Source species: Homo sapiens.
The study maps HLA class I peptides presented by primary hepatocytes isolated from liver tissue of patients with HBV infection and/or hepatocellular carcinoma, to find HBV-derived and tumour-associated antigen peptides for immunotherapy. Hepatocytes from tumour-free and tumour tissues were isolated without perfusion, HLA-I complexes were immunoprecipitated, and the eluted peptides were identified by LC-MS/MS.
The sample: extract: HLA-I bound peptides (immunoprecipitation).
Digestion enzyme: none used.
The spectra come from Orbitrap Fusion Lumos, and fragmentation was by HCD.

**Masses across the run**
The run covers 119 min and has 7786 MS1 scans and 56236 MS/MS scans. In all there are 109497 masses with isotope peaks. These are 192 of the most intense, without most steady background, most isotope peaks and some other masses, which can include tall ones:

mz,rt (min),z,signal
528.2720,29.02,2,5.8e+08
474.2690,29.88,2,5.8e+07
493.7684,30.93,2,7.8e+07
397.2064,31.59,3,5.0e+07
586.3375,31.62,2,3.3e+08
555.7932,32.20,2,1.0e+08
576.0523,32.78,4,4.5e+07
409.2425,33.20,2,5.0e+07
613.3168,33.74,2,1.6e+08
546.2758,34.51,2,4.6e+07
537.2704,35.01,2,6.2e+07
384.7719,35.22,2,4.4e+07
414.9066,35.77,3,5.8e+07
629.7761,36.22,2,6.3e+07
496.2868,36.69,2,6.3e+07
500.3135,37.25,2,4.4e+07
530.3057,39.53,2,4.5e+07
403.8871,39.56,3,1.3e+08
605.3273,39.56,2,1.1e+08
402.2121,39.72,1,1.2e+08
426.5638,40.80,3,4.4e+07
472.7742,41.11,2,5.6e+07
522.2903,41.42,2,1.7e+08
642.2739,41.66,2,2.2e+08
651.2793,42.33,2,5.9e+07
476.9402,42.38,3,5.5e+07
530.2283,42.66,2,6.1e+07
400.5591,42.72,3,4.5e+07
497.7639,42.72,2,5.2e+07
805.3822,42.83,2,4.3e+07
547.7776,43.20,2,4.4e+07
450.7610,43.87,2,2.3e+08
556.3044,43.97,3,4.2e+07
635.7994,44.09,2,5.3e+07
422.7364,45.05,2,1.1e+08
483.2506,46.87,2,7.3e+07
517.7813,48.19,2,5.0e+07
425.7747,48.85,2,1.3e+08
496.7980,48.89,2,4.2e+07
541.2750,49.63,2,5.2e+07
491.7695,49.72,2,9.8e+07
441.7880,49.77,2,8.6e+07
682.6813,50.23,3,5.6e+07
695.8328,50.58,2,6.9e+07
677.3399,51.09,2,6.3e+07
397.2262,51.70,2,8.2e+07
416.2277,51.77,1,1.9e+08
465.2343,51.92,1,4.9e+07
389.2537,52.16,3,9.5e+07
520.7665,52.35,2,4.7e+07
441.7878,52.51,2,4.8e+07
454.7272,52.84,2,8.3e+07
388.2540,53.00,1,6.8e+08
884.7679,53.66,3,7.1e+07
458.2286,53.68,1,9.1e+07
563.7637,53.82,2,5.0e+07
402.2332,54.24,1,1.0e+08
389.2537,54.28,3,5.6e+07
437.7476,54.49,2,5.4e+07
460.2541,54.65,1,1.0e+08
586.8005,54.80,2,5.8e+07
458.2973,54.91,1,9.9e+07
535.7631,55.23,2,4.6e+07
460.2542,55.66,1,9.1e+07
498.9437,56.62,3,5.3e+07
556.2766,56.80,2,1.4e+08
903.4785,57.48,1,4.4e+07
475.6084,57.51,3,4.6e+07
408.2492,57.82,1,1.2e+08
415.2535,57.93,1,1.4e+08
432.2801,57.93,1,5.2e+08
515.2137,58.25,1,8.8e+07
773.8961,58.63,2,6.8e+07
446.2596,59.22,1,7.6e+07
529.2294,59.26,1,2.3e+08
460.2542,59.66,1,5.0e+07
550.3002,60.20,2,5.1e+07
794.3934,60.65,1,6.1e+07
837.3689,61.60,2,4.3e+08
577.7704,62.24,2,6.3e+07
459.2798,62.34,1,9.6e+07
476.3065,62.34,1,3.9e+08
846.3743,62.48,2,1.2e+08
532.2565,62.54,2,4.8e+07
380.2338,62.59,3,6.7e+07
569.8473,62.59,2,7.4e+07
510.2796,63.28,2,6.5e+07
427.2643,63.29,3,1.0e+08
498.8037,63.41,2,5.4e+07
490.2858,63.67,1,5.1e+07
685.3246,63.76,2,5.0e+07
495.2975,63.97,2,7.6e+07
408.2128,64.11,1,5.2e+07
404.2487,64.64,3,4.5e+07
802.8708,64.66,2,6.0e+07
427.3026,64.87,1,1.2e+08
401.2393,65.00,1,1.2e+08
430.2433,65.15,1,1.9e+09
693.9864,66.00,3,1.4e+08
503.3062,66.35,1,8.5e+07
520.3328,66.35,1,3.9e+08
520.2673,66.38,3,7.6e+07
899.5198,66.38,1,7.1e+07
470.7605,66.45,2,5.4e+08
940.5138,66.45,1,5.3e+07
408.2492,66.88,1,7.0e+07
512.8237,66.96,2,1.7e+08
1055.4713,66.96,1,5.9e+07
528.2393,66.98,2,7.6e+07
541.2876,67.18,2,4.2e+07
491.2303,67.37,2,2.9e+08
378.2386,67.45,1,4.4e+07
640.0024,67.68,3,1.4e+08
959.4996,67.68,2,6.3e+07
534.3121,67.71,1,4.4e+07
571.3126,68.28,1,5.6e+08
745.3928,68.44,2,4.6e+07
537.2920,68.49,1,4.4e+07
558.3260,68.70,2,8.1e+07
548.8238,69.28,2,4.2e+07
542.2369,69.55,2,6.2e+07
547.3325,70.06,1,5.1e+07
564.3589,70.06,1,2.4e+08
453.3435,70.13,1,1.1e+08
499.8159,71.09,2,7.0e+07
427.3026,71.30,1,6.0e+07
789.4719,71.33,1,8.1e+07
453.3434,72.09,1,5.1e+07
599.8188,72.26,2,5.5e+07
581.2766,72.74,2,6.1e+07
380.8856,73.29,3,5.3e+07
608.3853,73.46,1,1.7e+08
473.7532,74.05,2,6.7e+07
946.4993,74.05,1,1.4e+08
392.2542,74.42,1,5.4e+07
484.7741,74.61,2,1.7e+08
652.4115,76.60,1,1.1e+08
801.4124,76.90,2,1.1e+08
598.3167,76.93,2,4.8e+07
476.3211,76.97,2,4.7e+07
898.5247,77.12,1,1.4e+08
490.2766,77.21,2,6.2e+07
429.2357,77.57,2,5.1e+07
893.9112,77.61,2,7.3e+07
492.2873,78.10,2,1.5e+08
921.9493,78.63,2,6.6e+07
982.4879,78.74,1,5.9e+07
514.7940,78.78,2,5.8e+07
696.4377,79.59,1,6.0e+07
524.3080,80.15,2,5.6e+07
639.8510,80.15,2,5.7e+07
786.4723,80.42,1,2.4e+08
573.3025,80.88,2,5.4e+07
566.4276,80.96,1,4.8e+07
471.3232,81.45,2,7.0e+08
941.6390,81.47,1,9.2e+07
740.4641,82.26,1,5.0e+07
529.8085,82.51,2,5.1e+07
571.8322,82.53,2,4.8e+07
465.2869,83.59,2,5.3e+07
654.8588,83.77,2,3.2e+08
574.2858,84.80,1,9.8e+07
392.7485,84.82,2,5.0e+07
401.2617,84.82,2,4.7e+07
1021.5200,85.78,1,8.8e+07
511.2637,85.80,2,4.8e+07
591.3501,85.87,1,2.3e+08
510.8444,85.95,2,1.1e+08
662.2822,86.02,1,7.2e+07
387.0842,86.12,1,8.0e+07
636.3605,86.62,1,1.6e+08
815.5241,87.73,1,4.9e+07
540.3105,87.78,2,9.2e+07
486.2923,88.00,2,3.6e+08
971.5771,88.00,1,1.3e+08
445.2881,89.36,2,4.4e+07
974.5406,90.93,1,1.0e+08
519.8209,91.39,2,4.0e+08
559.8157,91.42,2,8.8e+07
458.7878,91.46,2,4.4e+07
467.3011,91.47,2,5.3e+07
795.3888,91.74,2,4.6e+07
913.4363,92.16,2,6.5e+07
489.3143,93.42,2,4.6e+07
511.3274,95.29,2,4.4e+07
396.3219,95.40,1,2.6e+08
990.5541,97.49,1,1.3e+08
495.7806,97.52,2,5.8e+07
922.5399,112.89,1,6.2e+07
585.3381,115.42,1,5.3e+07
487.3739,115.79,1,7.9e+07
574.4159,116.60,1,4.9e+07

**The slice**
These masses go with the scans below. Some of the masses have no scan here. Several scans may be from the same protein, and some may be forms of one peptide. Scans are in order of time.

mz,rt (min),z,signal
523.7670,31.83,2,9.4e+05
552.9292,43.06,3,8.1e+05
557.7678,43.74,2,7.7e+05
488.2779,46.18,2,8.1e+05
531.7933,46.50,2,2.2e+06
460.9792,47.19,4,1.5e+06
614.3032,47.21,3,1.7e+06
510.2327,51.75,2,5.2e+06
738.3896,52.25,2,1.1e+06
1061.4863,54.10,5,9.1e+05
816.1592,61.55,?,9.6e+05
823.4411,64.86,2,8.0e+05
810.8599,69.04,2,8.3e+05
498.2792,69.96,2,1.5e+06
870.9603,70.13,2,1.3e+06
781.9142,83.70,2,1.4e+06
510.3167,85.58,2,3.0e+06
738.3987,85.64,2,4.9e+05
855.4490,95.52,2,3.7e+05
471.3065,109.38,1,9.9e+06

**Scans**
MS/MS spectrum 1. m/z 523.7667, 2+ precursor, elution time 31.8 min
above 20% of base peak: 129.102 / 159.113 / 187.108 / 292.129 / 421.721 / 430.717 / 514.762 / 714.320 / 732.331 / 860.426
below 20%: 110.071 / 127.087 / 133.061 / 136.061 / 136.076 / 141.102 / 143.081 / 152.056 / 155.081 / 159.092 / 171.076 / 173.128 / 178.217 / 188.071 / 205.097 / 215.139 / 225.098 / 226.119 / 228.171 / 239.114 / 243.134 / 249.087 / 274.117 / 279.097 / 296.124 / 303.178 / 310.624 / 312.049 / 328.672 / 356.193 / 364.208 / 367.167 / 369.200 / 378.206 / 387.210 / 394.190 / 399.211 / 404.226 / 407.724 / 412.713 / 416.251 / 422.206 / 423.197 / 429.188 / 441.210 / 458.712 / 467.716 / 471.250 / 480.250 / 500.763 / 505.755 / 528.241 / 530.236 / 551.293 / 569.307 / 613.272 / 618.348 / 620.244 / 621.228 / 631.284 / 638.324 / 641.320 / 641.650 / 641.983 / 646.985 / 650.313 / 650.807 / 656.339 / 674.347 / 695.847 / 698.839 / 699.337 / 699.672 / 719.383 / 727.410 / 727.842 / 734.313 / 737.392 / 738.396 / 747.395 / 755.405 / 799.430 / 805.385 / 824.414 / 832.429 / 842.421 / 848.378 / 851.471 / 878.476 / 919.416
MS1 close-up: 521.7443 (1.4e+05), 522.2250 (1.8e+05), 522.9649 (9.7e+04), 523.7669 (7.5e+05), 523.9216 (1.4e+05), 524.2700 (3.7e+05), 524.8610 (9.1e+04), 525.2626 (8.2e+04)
Identified fragments:
ion	m/z
y1+	205.10
y2+	292.13
y3+	429.19
y4+	530.24
y5+	631.28
y6+	732.33
y7+	860.43
y7++	430.72
y8++	480.25
b2+	187.11
b4+	416.25
b6+	618.35
b7+	755.41
b7++	378.21
b8++	421.72
y2-H2O+	274.12
y5-H2O+	613.27
y6-H2O+	714.32
y7-NH3++	422.21
y8-H2O++	471.25
b7-H2O+	737.39
b7-H2O++	369.20
b8-H2O++	412.71
a2+	159.11
a7+	727.41
precursor-H2O++	514.76
internal HS	225.10
internal VK	228.17
internal TH	239.11
internal TTTH	441.21
immonium H	110.07
immonium W	159.09
Possible identities:
  SVKTTTHSW (99%)

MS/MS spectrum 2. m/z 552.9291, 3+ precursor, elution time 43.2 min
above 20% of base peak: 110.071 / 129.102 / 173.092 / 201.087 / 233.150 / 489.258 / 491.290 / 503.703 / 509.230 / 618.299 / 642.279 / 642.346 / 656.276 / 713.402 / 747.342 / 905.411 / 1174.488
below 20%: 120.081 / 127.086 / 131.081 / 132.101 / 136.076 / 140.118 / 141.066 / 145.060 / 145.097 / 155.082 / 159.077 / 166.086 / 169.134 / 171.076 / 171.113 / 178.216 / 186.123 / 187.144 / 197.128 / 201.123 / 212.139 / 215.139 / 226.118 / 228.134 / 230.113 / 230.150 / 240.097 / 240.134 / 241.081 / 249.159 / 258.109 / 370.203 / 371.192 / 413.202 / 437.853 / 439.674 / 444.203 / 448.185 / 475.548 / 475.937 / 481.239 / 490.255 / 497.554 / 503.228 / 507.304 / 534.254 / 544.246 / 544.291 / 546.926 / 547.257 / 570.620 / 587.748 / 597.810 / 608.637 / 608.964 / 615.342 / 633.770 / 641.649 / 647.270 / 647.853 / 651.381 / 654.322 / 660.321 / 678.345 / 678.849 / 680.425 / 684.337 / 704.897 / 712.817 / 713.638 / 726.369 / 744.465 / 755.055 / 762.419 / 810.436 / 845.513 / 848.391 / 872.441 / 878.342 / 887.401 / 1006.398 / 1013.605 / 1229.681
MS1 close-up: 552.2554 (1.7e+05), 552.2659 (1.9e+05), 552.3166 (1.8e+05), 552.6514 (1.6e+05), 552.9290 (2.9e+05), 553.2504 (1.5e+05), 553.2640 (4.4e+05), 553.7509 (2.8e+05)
Identified fragments:
ion	m/z
y1+	132.10
y2+	233.15
y6+	651.38
b2+	145.06
b8+	878.34
b8++	439.67
b9+	1006.40
b9++	503.70
b11+	1174.49
b11++	587.75
b12++	656.28
b13++	712.82
y2-H2O+	215.14
y7-NH3+	762.42
b12-H2O++	647.27
precursor-H2O+++	546.93
precursor-NH3+++	547.26
immonium H	110.07
Possible identities:
  SGTNHEHDQPAHLTL (99%)
Probable second peptide in the scan: KTPVTDPATGAVKEKI (3+), giving b2+ 230.15, b6+ 642.35, y7+ 744.47, b8+ 810.44, y8+ 845.51, y10+ 1013.61, y12+ 1229.68

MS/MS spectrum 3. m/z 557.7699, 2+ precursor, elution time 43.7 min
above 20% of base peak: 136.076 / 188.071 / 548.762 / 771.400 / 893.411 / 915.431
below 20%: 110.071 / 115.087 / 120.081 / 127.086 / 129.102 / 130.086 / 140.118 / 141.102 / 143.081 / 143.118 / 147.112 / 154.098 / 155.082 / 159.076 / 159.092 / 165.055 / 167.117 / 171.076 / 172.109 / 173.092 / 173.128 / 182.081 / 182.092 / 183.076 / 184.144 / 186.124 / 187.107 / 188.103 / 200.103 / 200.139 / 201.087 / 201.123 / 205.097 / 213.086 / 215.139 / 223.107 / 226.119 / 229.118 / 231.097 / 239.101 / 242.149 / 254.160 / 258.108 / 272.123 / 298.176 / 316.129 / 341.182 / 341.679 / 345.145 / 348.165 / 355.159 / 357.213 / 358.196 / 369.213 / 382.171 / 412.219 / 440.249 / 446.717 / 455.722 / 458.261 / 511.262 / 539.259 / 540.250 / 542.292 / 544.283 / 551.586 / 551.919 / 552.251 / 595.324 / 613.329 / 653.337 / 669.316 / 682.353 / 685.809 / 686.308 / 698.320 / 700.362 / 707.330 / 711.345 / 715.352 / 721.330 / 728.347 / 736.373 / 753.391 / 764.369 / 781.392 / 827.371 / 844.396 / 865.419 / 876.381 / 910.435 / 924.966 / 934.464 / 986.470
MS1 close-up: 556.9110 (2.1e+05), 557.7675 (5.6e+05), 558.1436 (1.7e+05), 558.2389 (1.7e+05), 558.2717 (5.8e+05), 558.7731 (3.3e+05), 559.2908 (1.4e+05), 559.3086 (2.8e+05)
Identified fragments:
ion	m/z
y1+	205.10
y5+	715.35
y6+	844.40
y7+	915.43
y8+	986.47
b2+	200.10
b6+	653.34
b7+	781.39
b8+	910.44
b8++	455.72
y2-H2O+	316.13
y5-NH3+	698.32
y6-NH3+	827.37
b2-H2O+	182.09
b2-NH3+	183.08
b4-H2O+	382.17
b5-NH3+	539.26
b7-NH3+	764.37
b8-NH3+	893.41
b8-H2O++	446.72
a2+	172.11
precursor-H2O++	548.76
internal AA-CO	115.09
internal AA	143.08
internal AE-CO	173.09
internal AE	201.09
internal PQ	226.12
internal RP	254.16
internal QE	258.11
internal AAE	272.12
internal PQE	355.16
internal ERPQ	511.26
immonium W	159.09
Possible identities:
  QAAERPQEW (98%)

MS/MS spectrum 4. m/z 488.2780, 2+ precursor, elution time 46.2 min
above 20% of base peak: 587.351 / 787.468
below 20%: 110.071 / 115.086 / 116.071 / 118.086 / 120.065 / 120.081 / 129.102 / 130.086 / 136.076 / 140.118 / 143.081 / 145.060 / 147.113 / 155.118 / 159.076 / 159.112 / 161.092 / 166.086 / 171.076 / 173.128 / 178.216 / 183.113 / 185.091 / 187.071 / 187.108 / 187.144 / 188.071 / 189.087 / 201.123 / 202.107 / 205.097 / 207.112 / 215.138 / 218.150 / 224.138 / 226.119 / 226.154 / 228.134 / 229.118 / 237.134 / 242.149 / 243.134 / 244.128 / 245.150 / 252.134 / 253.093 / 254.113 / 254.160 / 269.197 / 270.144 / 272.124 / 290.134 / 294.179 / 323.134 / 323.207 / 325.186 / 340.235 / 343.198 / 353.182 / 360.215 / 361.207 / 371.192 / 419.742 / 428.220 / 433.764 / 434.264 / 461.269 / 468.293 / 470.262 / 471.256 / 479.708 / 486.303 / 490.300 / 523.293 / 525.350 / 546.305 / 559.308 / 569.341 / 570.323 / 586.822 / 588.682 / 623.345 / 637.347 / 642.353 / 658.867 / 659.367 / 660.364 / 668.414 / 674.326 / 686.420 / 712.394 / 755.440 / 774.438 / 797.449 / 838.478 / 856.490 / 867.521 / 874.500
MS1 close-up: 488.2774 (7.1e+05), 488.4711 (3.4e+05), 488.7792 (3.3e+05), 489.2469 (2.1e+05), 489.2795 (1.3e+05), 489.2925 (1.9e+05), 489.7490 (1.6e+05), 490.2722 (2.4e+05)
Identified fragments:
ion	m/z
y1+	120.07
y4+	490.30
y5+	587.35
y5++	294.18
y6+	686.42
y7+	787.47
y8+	874.50
b2+	189.09
b3+	290.13
b6+	642.35
b7+	755.44
b8+	856.49
y5-H2O+	569.34
y5-NH3+	570.32
y6-H2O+	668.41
b2-H2O+	171.08
b3-H2O+	272.12
b4-H2O+	371.19
b8-H2O+	838.48
b8-H2O++	419.74
a2+	161.09
internal TV-CO	173.13
internal TV-H2O	183.11
internal IT-CO	187.14
internal TV	201.12
internal IT	215.14
internal PR	254.16
internal PRIT	468.29
Possible identities:
  TSTVPRITT (99%)

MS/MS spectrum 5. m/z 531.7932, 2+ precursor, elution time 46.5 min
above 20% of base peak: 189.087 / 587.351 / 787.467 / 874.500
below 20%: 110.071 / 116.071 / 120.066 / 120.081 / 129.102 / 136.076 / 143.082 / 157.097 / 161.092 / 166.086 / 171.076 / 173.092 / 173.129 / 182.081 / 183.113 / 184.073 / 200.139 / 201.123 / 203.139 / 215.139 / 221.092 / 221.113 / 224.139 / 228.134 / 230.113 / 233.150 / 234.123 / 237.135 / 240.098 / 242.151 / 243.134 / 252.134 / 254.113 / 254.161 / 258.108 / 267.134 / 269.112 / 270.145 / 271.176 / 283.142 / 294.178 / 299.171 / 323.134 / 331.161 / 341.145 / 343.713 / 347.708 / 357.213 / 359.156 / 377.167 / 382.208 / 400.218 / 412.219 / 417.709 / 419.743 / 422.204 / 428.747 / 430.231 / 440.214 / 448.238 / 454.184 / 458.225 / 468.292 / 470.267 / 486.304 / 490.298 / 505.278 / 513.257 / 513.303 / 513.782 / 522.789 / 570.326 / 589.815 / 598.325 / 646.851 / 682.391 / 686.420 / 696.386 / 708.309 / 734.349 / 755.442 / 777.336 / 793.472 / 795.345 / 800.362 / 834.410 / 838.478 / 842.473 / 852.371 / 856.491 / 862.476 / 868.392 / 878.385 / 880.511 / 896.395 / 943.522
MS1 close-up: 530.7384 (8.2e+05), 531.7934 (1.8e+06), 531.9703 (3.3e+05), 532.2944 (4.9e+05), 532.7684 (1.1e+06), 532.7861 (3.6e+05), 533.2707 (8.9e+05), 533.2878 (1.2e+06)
Relative to scan 4, this peptide measures about 87.03 Da heavier. The peaks in common include that scan's y1+, y4+, y5+, y5++, y6+, y7+ and y8+. Shifted by that mass: that scan's b3+ to 377.17 (b4+ here), b7+ to 842.47 (b8+ here), b8+ to 943.52 (b9+ here).
Identified fragments:
ion	m/z
y1+	120.07
y2+	221.11
y4+	490.30
y5+	587.35
y5++	294.18
y6+	686.42
y6++	343.71
y7+	787.47
y8+	874.50
b2+	189.09
b4+	377.17
b8+	842.47
b9+	943.52
y5-NH3+	570.33
y8-H2O+	856.49
y8-H2O++	428.75
b2-H2O+	171.08
b3-H2O+	258.11
b4-H2O+	359.16
b5-H2O+	458.23
a2+	161.09
precursor-H2O++	522.79
internal TV-CO	173.13
internal TV-H2O	183.11
internal TV	201.12
internal IT	215.14
internal PR	254.16
internal PRIT	468.29
Possible identities:
  STSTVPRITT (99%)

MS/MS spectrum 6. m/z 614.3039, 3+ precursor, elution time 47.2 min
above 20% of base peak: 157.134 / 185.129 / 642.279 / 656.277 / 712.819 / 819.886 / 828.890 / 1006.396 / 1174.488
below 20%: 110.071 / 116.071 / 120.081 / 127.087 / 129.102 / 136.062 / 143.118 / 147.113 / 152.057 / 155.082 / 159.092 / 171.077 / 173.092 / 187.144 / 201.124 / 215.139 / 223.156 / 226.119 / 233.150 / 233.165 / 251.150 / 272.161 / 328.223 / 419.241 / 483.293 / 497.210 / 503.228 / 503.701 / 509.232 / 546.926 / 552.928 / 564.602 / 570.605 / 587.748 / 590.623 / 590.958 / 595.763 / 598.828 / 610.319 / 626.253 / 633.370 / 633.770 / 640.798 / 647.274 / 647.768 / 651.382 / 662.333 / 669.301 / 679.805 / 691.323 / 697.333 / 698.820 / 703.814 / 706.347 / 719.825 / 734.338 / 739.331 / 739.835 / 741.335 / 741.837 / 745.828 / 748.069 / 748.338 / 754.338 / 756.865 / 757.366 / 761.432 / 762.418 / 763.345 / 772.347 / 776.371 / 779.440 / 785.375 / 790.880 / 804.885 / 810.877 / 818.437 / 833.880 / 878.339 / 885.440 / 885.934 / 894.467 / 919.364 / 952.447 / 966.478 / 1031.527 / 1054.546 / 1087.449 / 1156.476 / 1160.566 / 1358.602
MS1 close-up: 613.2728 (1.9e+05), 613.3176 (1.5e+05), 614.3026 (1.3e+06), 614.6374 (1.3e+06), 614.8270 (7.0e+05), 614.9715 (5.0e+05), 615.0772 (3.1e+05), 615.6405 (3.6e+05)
Relative to scan 2, the neutral mass is about 184.12 Da heavier. Recurring here: scan 2's y2+ and y6+. Shifted by that mass, divided by the ion's charge: that scan's b9++ to 595.76 (b11++ here), b11+ to 1358.60 (b13+ here), b11++ to 679.81 (b13++ here), b12++ to 748.34 (b14++ here), b13++ to 804.89 (b15++ here).
Identified fragments:
ion	m/z
y2+	233.15
y4+	483.29
y6+	651.38
y7+	779.44
y8+	894.47
y9+	1031.53
y10+	1160.57
y12++	706.35
y13++	756.87
y14++	785.38
y15++	828.89
y15+++	552.93
y16++	885.44
y16+++	590.62
b2+	185.13
b3+	272.16
b11++	595.76
b13+	1358.60
b13++	679.81
b14++	748.34
b15++	804.89
y2-H2O+	215.14
y3-H2O+	328.22
y6-H2O+	633.37
y7-H2O+	761.43
y7-NH3+	762.42
y12-H2O++	697.33
y14-H2O++	776.37
y15-H2O++	819.89
b14-H2O++	739.33
a2+	157.13
internal LS	201.12
internal HL-CO	223.16
internal QP	226.12
internal HL	251.15
internal PAHL	419.24
immonium H	110.07
y16+++ M+1	590.96
b14-H2O++ M+1	739.84
y13++ M+1	757.37
y16++ M+1	885.93
Possible identities:
  ALSGTNHEHDQPAHLTL (99%)

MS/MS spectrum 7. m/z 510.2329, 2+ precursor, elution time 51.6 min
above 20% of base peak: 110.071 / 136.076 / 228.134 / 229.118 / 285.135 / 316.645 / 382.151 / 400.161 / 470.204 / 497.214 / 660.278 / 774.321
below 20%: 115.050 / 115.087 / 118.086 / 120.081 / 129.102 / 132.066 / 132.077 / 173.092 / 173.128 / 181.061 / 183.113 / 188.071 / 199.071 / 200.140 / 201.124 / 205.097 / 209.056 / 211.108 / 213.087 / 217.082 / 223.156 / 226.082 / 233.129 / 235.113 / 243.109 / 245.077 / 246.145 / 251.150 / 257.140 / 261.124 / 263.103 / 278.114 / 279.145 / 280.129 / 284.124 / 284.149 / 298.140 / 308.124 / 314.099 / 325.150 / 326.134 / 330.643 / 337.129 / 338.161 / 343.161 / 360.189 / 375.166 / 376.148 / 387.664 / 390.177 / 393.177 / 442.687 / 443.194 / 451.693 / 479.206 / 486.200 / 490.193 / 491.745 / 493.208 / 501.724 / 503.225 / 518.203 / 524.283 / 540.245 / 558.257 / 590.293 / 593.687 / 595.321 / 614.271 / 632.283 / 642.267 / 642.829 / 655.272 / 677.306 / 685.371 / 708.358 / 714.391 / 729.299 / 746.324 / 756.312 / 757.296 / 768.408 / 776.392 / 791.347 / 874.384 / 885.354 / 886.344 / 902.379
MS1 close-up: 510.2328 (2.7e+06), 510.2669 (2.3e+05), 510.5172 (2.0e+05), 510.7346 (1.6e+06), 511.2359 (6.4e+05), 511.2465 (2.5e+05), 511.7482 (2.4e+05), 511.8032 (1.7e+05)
Identified fragments:
ion	m/z
y1+	118.09
y2+	246.15
y3+	360.19
b2+	285.14
b3+	400.16
b4+	497.21
b5+	660.28
b5++	330.64
b6+	774.32
b6++	387.66
b7+	902.38
b7++	451.69
y2-H2O+	228.13
y2-NH3+	229.12
y3-NH3+	343.16
b3-H2O+	382.15
b4-H2O+	479.21
b5-H2O+	642.27
b6-H2O+	756.31
b6-NH3+	757.30
b7-NH3+	885.35
b7-H2O++	442.69
a2+	257.14
a5+	632.28
a6+	746.32
a7+	874.38
precursor-NH3++	501.72
internal DP	213.09
internal PY-CO	233.13
internal NQ	243.11
internal PY	261.12
internal FD	263.10
internal YN	278.11
internal PYN	375.17
internal DPY	376.15
internal DPYN	490.19
internal PYNQ	503.23
immonium H	110.07
immonium F	120.08
immonium Y	136.08
Possible identities:
  HFDPYNQV (99%)

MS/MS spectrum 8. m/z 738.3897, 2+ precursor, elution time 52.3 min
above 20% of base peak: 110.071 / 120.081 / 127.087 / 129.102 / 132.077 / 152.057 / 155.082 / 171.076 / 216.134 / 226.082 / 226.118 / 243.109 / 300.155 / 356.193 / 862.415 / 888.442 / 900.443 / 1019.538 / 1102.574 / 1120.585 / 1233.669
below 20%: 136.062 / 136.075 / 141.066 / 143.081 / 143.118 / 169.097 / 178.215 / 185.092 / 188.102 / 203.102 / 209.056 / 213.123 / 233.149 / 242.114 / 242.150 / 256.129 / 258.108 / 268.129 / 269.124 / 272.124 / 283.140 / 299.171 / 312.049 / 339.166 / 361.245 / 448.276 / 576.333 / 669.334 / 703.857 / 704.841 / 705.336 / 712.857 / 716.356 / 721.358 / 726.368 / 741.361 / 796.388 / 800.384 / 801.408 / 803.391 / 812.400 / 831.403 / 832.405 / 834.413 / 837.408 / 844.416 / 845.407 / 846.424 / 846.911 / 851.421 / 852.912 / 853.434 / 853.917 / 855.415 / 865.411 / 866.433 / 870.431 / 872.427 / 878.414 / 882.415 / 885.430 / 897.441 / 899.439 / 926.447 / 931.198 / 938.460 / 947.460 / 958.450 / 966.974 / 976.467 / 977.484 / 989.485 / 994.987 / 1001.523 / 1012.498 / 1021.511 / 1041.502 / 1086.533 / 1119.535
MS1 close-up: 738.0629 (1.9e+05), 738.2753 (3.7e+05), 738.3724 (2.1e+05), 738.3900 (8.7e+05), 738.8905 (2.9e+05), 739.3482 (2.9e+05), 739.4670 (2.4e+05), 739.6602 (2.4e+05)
Identified fragments:
ion	m/z
y2+	233.15
y3+	361.25
y4+	448.28
y5+	576.33
y9+	1019.54
y10+	1120.59
y11+	1233.67
b2+	243.11
b3+	356.19
b8+	900.44
y9-H2O+	1001.52
y10-H2O+	1102.57
b2-NH3+	226.08
b3-NH3+	339.17
Possible identities:
  NQLTSENLQSKTI (99%)

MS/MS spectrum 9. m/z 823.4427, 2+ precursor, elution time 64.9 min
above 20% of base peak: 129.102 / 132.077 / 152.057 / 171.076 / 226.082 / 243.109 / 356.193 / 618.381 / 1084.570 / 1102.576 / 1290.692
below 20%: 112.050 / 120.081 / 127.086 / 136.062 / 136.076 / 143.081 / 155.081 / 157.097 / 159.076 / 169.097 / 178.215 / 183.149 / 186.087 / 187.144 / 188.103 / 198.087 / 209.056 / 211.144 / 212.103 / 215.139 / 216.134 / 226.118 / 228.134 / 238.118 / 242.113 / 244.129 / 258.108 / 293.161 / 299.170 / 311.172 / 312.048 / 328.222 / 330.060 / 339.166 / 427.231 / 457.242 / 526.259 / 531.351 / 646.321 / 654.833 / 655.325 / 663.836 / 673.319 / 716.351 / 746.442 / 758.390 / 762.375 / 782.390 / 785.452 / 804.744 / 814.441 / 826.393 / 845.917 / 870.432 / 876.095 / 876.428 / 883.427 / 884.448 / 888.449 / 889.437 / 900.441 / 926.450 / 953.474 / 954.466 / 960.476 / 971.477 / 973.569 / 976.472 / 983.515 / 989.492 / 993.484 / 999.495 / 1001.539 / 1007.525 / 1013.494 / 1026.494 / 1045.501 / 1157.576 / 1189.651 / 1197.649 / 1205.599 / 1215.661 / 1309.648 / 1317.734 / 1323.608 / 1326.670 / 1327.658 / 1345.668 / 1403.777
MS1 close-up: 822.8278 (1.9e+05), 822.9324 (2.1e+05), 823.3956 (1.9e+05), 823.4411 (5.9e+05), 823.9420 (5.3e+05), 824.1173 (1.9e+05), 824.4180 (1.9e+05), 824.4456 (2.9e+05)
Relative to scan 8, the neutral mass is about 170.11 Da heavier. Recurring here: scan 8's b2+, b3+ and b8+. Moved by the same mass: that scan's y3+ to 531.35 (y5+ here), y4+ to 618.38 (y6+ here), y5+ to 746.44 (y7+ here), y9+ to 1189.65 (y11+ here), y10+ to 1290.69 (y12+ here).
Identified fragments:
ion	m/z
y5+	531.35
y6+	618.38
y7+	746.44
y9+	973.57
y11+	1189.65
y12+	1290.69
y13+	1403.78
b2+	243.11
b3+	356.19
b4+	457.24
b6+	673.32
b8+	900.44
b2-NH3+	226.08
b3-NH3+	339.17
b5-H2O+	526.26
b12-H2O+	1326.67
b12-NH3+	1327.66
b12-H2O++	663.84
precursor-H2O++	814.44
Possible identities:
  NQLTSENLQSKTIGL (99%)

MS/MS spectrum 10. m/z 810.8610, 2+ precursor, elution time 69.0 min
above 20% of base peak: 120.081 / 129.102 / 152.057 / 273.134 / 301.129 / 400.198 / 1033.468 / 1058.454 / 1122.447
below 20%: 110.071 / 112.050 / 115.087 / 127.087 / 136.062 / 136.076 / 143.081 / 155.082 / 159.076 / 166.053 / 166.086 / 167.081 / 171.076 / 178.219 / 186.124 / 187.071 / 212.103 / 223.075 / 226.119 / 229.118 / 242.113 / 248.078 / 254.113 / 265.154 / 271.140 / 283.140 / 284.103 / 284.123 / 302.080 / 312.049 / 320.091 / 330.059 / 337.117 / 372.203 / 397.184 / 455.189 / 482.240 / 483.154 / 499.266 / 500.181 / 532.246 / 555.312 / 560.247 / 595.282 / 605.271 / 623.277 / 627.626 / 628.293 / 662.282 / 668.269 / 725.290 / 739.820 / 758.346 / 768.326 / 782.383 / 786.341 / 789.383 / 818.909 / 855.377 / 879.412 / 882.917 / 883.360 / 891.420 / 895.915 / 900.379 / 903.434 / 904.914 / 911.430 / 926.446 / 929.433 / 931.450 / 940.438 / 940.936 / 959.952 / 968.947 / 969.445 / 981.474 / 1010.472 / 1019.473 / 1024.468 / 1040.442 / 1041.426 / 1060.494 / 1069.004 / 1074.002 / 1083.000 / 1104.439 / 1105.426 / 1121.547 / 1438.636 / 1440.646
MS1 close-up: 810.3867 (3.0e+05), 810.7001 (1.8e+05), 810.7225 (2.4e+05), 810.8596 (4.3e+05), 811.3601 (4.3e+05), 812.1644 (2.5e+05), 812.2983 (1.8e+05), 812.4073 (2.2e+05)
Identified fragments:
ion	m/z
y1+	166.05
y2+	223.08
y3+	337.12
y4+	500.18
y6+	668.27
y7+	725.29
y12+	1122.45
b2+	301.13
b3+	400.20
b4+	499.27
b7+	782.38
b12+	1121.55
y2-CH4SO+	159.08
y3-NH3+	320.09
y4-NH3+	483.15
y12-CH4SO+	1058.45
y12-H2O+	1104.44
y12-NH3+	1105.43
b2-NH3+	284.10
b4-NH3+	482.24
b11-NH3+	1033.47
b15-NH3+	1438.64
a2+	273.13
a3+	372.20
internal GP-CO	127.09
internal GP	155.08
internal EG	187.07
internal GGP	212.10
internal GPA	226.12
internal GGPA	283.14
internal PEG	284.12
internal PEGGGG	455.19
immonium Y	136.08
Possible identities:
  NWVVPEGGGGPAYNGM[Oxidation] (99%)

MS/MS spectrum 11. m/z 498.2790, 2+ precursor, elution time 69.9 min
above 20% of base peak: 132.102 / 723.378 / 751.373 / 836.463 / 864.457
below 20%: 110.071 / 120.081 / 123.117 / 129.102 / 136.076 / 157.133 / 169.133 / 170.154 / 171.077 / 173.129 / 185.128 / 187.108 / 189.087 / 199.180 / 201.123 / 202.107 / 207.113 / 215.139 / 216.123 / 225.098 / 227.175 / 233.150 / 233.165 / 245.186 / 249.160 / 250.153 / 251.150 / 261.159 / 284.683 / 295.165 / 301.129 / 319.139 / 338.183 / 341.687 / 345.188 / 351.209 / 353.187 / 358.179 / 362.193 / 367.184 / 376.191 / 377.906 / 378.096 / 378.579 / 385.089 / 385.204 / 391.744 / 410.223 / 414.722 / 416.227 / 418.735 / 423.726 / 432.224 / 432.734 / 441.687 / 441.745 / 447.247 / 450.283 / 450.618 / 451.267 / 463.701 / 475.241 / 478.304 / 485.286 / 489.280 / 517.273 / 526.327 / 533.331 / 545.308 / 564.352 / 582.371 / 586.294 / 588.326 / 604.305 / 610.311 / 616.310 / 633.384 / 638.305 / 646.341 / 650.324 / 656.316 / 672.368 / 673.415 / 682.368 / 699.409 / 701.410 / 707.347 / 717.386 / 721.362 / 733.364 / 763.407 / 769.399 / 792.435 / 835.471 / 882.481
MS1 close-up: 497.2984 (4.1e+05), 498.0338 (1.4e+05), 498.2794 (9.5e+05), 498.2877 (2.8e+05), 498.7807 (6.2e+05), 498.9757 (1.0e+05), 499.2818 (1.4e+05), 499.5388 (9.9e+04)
Identified fragments:
ion	m/z
y1+	132.10
y2+	245.19
b2+	189.09
b3+	345.19
b4+	416.23
b5+	517.27
b6+	604.31
b7+	751.37
b7++	376.19
b8+	864.46
b8++	432.73
b2-H2O+	171.08
b6-H2O+	586.29
b7-H2O+	733.36
b7-H2O++	367.18
b8-H2O++	423.73
a5+	489.28
a7+	723.38
a8+	836.46
internal FL-CO	233.17
internal FL	261.16
immonium F	120.08
Possible identities:
  TSRATSFLL (99%)
Probable second peptide in the scan: LLSHLHYL (2+), giving b2+ 227.18, y2+ 295.17, y3+ 432.22, b4+ 451.27, y4+ 545.31, b5+ 564.35, y5+ 682.37, b6+ 701.41, y6+ 769.40, y7+ 882.48

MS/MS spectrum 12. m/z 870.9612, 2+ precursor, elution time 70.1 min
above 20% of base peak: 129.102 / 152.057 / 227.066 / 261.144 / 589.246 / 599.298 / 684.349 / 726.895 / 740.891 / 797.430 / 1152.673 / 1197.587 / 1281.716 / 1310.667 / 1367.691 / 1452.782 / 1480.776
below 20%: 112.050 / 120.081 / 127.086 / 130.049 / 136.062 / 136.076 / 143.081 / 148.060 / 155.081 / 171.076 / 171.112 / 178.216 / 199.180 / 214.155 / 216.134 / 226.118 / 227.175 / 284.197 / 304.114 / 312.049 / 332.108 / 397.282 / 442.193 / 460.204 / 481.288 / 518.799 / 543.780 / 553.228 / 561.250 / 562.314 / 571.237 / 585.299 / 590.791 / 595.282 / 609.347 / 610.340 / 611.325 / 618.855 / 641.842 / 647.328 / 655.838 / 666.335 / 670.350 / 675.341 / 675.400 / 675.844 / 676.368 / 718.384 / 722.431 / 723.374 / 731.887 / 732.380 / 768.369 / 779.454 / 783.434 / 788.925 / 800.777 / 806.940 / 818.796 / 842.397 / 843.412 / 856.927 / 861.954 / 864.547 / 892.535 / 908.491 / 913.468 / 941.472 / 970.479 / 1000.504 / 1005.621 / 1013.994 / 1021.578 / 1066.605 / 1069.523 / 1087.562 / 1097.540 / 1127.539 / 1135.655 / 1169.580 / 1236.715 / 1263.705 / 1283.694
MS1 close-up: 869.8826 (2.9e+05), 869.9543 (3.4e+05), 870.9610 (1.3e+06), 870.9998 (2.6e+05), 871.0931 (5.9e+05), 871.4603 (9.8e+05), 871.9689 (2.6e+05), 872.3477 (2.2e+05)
Identified fragments:
ion	m/z
y1+	148.06
y2+	261.14
y10+	1152.67
y11+	1281.72
b1+	130.05
b3+	332.11
b4+	460.20
b5+	589.25
b7+	842.40
b8+	941.47
b9+	1069.52
b10+	1197.59
b10++	599.30
b11+	1310.67
b11++	655.84
b12+	1367.69
b12++	684.35
b13+	1480.78
b13++	740.89
b14++	797.43
y10-NH3+	1135.66
y11-H2O+	1263.71
b2-H2O+	227.07
b4-H2O+	442.19
b5-H2O+	571.24
b11-NH3++	647.33
b12-H2O++	675.34
b13-H2O++	731.89
b13-NH3++	732.38
b14-NH3++	788.93
a3+	304.11
a5+	561.25
a8+	913.47
a13+	1452.78
precursor-H2O++	861.95
internal LG	171.11
internal LL-CO	199.18
internal SK	216.13
internal LL	227.18
internal LGL	284.20
internal LGLL	397.28
internal PRVQ	481.29
internal PRVQQ	609.35
internal PRVQQL	722.43
Possible identities:
  [Acetyl]-SDSKEPRVQQLGLLE (99%)

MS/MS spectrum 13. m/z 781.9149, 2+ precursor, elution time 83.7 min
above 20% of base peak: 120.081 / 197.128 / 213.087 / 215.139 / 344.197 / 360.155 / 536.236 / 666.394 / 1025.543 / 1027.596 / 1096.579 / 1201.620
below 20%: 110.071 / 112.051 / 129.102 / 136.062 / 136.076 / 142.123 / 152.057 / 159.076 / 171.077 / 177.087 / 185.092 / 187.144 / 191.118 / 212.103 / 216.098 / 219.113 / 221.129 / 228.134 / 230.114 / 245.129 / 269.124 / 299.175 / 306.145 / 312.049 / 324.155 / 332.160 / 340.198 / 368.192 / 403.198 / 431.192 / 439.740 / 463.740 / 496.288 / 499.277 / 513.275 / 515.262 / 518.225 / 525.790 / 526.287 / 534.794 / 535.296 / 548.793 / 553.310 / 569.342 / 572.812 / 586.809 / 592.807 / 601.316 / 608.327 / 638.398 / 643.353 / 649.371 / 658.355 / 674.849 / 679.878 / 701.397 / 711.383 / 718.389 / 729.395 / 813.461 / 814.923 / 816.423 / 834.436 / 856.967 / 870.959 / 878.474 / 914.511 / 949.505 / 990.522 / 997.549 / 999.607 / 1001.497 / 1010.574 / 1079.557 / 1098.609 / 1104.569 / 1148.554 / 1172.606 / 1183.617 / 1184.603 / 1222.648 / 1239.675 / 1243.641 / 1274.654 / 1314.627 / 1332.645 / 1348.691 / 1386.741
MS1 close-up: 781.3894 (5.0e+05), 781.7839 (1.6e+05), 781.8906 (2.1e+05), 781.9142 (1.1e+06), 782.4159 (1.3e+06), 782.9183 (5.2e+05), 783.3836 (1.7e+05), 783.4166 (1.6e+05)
Identified fragments:
ion	m/z
y2+	177.09
y3+	324.16
y5+	536.24
y8+	834.44
y10+	990.52
y11+	1104.57
y12+	1201.62
y12++	601.32
y13+	1348.69
y13++	674.85
b2+	215.14
b7+	729.40
b9+	914.51
b10+	1027.60
b12+	1239.68
b13+	1386.74
y2-H2O+	159.08
y3-H2O+	306.15
y5-H2O+	518.23
y8-H2O+	816.42
y12-H2O+	1183.62
y12-NH3+	1184.60
y12-NH3++	592.81
b2-H2O+	197.13
b3-H2O+	344.20
b7-H2O+	711.38
b10-NH3+	1010.57
b12-NH3+	1222.65
a2+	187.14
a7+	701.40
internal PD-CO	185.09
internal FA-CO	191.12
internal PN	212.10
internal PD	213.09
internal FA	219.11
internal FP	245.13
internal PNG	269.12
internal PDF	360.16
internal PNGV	368.19
internal PDFA	431.19
internal PNGVK	496.29
internal PNGVKG	553.31
immonium F	120.08
Possible identities:
  LTFPNGVKGLPDFAS (99%)

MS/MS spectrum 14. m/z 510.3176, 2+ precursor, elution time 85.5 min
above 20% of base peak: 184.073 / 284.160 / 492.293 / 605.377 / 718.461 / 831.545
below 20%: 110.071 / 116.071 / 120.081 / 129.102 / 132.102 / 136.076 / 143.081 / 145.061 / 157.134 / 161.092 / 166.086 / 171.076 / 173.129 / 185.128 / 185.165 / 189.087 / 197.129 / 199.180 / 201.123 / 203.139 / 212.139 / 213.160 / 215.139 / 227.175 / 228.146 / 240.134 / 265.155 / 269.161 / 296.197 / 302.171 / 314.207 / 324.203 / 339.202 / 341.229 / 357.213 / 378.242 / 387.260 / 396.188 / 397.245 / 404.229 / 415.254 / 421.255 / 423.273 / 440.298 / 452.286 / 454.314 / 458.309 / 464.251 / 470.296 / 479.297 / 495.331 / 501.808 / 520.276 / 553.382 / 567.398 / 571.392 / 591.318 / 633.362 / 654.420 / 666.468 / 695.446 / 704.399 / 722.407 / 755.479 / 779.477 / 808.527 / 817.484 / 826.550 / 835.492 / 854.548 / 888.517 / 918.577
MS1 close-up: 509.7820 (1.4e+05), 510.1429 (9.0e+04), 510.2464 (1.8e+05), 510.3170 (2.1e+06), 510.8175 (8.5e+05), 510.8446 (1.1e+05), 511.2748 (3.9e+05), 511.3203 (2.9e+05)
Identified fragments:
ion	m/z
y1+	166.09
y2+	265.16
y3+	421.26
y4+	492.29
y5+	605.38
y6+	718.46
y7+	831.55
y8+	918.58
b2+	189.09
b3+	302.17
b4+	415.25
b7+	755.48
b7++	378.24
b8+	854.55
y3-NH3+	404.23
b2-H2O+	171.08
b3-H2O+	284.16
b4-H2O+	397.25
a2+	161.09
a4+	387.26
a8+	826.55
internal SL-CO	173.13
internal LI-CO	199.18
internal SL	201.12
internal LI	227.18
internal AR	228.15
internal SLI-H2O	296.20
internal SLI	314.21
internal LAR	341.23
internal LARV	440.30
internal ILAR	454.31
immonium F	120.08
Possible identities:
  TSLILARVF (99%)
Probable second peptide in the scan: ALLDKLYAL (2+), giving y1+ 132.10, b2+ 185.13, y2+ 203.14, b6+ 654.42, y6+ 722.41, b7+ 817.48, y7+ 835.49, b8+ 888.52

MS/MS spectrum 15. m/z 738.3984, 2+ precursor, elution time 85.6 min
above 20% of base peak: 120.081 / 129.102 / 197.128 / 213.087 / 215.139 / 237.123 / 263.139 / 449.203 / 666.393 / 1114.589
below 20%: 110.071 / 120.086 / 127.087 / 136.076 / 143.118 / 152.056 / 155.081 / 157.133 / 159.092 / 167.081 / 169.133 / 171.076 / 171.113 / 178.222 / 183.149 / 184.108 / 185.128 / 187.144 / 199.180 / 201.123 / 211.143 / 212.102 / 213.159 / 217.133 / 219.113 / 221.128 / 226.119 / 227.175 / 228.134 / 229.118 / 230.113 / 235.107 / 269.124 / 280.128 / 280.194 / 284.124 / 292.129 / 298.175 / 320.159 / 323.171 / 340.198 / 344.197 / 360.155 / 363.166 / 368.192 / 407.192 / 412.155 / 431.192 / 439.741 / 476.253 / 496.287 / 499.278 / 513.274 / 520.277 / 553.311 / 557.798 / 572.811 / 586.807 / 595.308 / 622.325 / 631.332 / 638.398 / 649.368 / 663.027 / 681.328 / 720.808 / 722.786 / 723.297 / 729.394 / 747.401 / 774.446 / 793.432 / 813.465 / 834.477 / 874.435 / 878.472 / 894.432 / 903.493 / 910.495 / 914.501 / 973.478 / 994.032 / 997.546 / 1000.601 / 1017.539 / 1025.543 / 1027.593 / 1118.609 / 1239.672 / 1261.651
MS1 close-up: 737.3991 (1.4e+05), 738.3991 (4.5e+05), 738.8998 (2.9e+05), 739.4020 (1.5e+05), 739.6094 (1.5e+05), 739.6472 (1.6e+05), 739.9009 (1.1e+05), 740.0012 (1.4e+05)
Relative to scan 13, this peptide measures about 87.03 Da lighter. Recurring here: scan 13's b2+, b7+, b9+, b10+ and b12+. Shifted by that mass: scan 13's y3+ to 237.12 (y2+ here), y5+ to 449.20 (y4+ here), y8+ to 747.40 (y7+ here), y10+ to 903.49 (y9+ here), y11+ to 1017.54 (y10+ here).
Identified fragments:
ion	m/z
y2+	237.12
y4+	449.20
y7+	747.40
y9+	903.49
y10+	1017.54
y11+	1114.59
y11++	557.80
y12+	1261.65
y12++	631.33
b2+	215.14
b7+	729.39
b9+	914.50
b10+	1027.59
b12+	1239.67
y2-H2O+	219.11
y4-H2O+	431.19
y12-H2O++	622.33
b2-H2O+	197.13
b3-H2O+	344.20
a2+	187.14
internal PNG	269.12
internal PDF	360.16
internal PNGV	368.19
internal PNGVK	496.29
internal PNGVKG	553.31
immonium F	120.08
Possible identities:
  LTFPNGVKGLPDFA (99%)

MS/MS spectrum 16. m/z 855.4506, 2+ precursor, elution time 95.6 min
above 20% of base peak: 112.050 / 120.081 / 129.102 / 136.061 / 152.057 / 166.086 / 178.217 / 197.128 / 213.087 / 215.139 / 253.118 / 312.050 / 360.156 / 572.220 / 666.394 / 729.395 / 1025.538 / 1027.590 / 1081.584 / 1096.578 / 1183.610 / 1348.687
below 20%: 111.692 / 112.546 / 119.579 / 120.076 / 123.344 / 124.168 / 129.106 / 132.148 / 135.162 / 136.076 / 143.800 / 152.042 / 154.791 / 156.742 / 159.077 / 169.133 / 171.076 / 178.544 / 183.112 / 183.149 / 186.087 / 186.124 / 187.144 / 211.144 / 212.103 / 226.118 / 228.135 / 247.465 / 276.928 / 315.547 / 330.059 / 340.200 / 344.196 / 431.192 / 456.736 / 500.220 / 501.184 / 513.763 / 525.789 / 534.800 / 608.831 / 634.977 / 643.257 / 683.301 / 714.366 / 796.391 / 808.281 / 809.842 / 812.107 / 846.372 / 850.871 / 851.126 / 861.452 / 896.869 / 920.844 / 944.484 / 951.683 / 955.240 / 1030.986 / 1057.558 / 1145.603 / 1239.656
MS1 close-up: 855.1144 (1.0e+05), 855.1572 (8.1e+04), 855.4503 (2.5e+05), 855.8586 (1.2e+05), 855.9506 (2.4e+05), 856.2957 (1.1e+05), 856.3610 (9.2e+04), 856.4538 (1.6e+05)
Against scan 13, the neutral mass is about 147.07 Da heavier. Recurring here: scan 13's b2+, b7+, b10+ and b12+. Shifted by that mass: that scan's y5+ to 683.30 (y6+ here), y12+ to 1348.69 (y13+ here).
Identified fragments:
ion	m/z
y1+	166.09
y2+	253.12
y6+	683.30
y7+	796.39
y13+	1348.69
b2+	215.14
b7+	729.40
b10+	1027.59
b12+	1239.66
b2-H2O+	197.13
b3-H2O+	344.20
a2+	187.14
internal PDF	360.16
internal PDFA	431.19
immonium F	120.08
Possible identities:
  LTFPNGVKGLPDFASF (99%)

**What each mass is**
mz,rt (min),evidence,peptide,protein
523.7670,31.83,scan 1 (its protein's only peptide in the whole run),SVKTTTHSW,FOXO1 (rests on one peptide)
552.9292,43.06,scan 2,SGTNHEHDQPAHLTL,ETFDH
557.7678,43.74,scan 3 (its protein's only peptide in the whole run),QAAERPQEW,NFKBIA (rests on one peptide)
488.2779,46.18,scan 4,TSTVPRITT,ETFDH
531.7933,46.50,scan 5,STSTVPRITT,ETFDH
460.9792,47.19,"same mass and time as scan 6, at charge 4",ALSGTNHEHDQPAHLTL,ETFDH
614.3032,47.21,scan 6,ALSGTNHEHDQPAHLTL,ETFDH
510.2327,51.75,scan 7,HFDPYNQV,CYP1A2
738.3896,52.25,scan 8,NQLTSENLQSKTI,ETFDH
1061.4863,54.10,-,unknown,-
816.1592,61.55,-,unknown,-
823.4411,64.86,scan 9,NQLTSENLQSKTIGL,ETFDH
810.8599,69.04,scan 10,NWVVPEGGGGPAYNGM[Oxidation],ETFDH
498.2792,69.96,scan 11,TSRATSFLL,RPN1
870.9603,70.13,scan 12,[Acetyl]-SDSKEPRVQQLGLLE,CLEC4M
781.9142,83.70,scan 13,LTFPNGVKGLPDFAS,DECR2
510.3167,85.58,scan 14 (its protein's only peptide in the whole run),TSLILARVF,NDN (rests on one peptide)
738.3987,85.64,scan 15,LTFPNGVKGLPDFA,DECR2
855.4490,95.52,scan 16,LTFPNGVKGLPDFASF,DECR2
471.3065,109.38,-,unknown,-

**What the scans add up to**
- Scans 2, 4, 5, 6, 8, 9 and 10: 7 peptides of Electron transfer flavoprotein-ubiquinone oxidoreductase, mitochondrial (ETFDH, Q16134). These scans cover residues 35-44, 416-430, 523-539 and 602-617 of its 617 residues.
- Scans 13, 15 and 16: 3 peptides of Peroxisomal 2,4-dienoyl-CoA reductase [(3E)-enoyl-CoA-producing] (DECR2, Q9NUI1). These scans cover residues 273-288 of its 292 residues.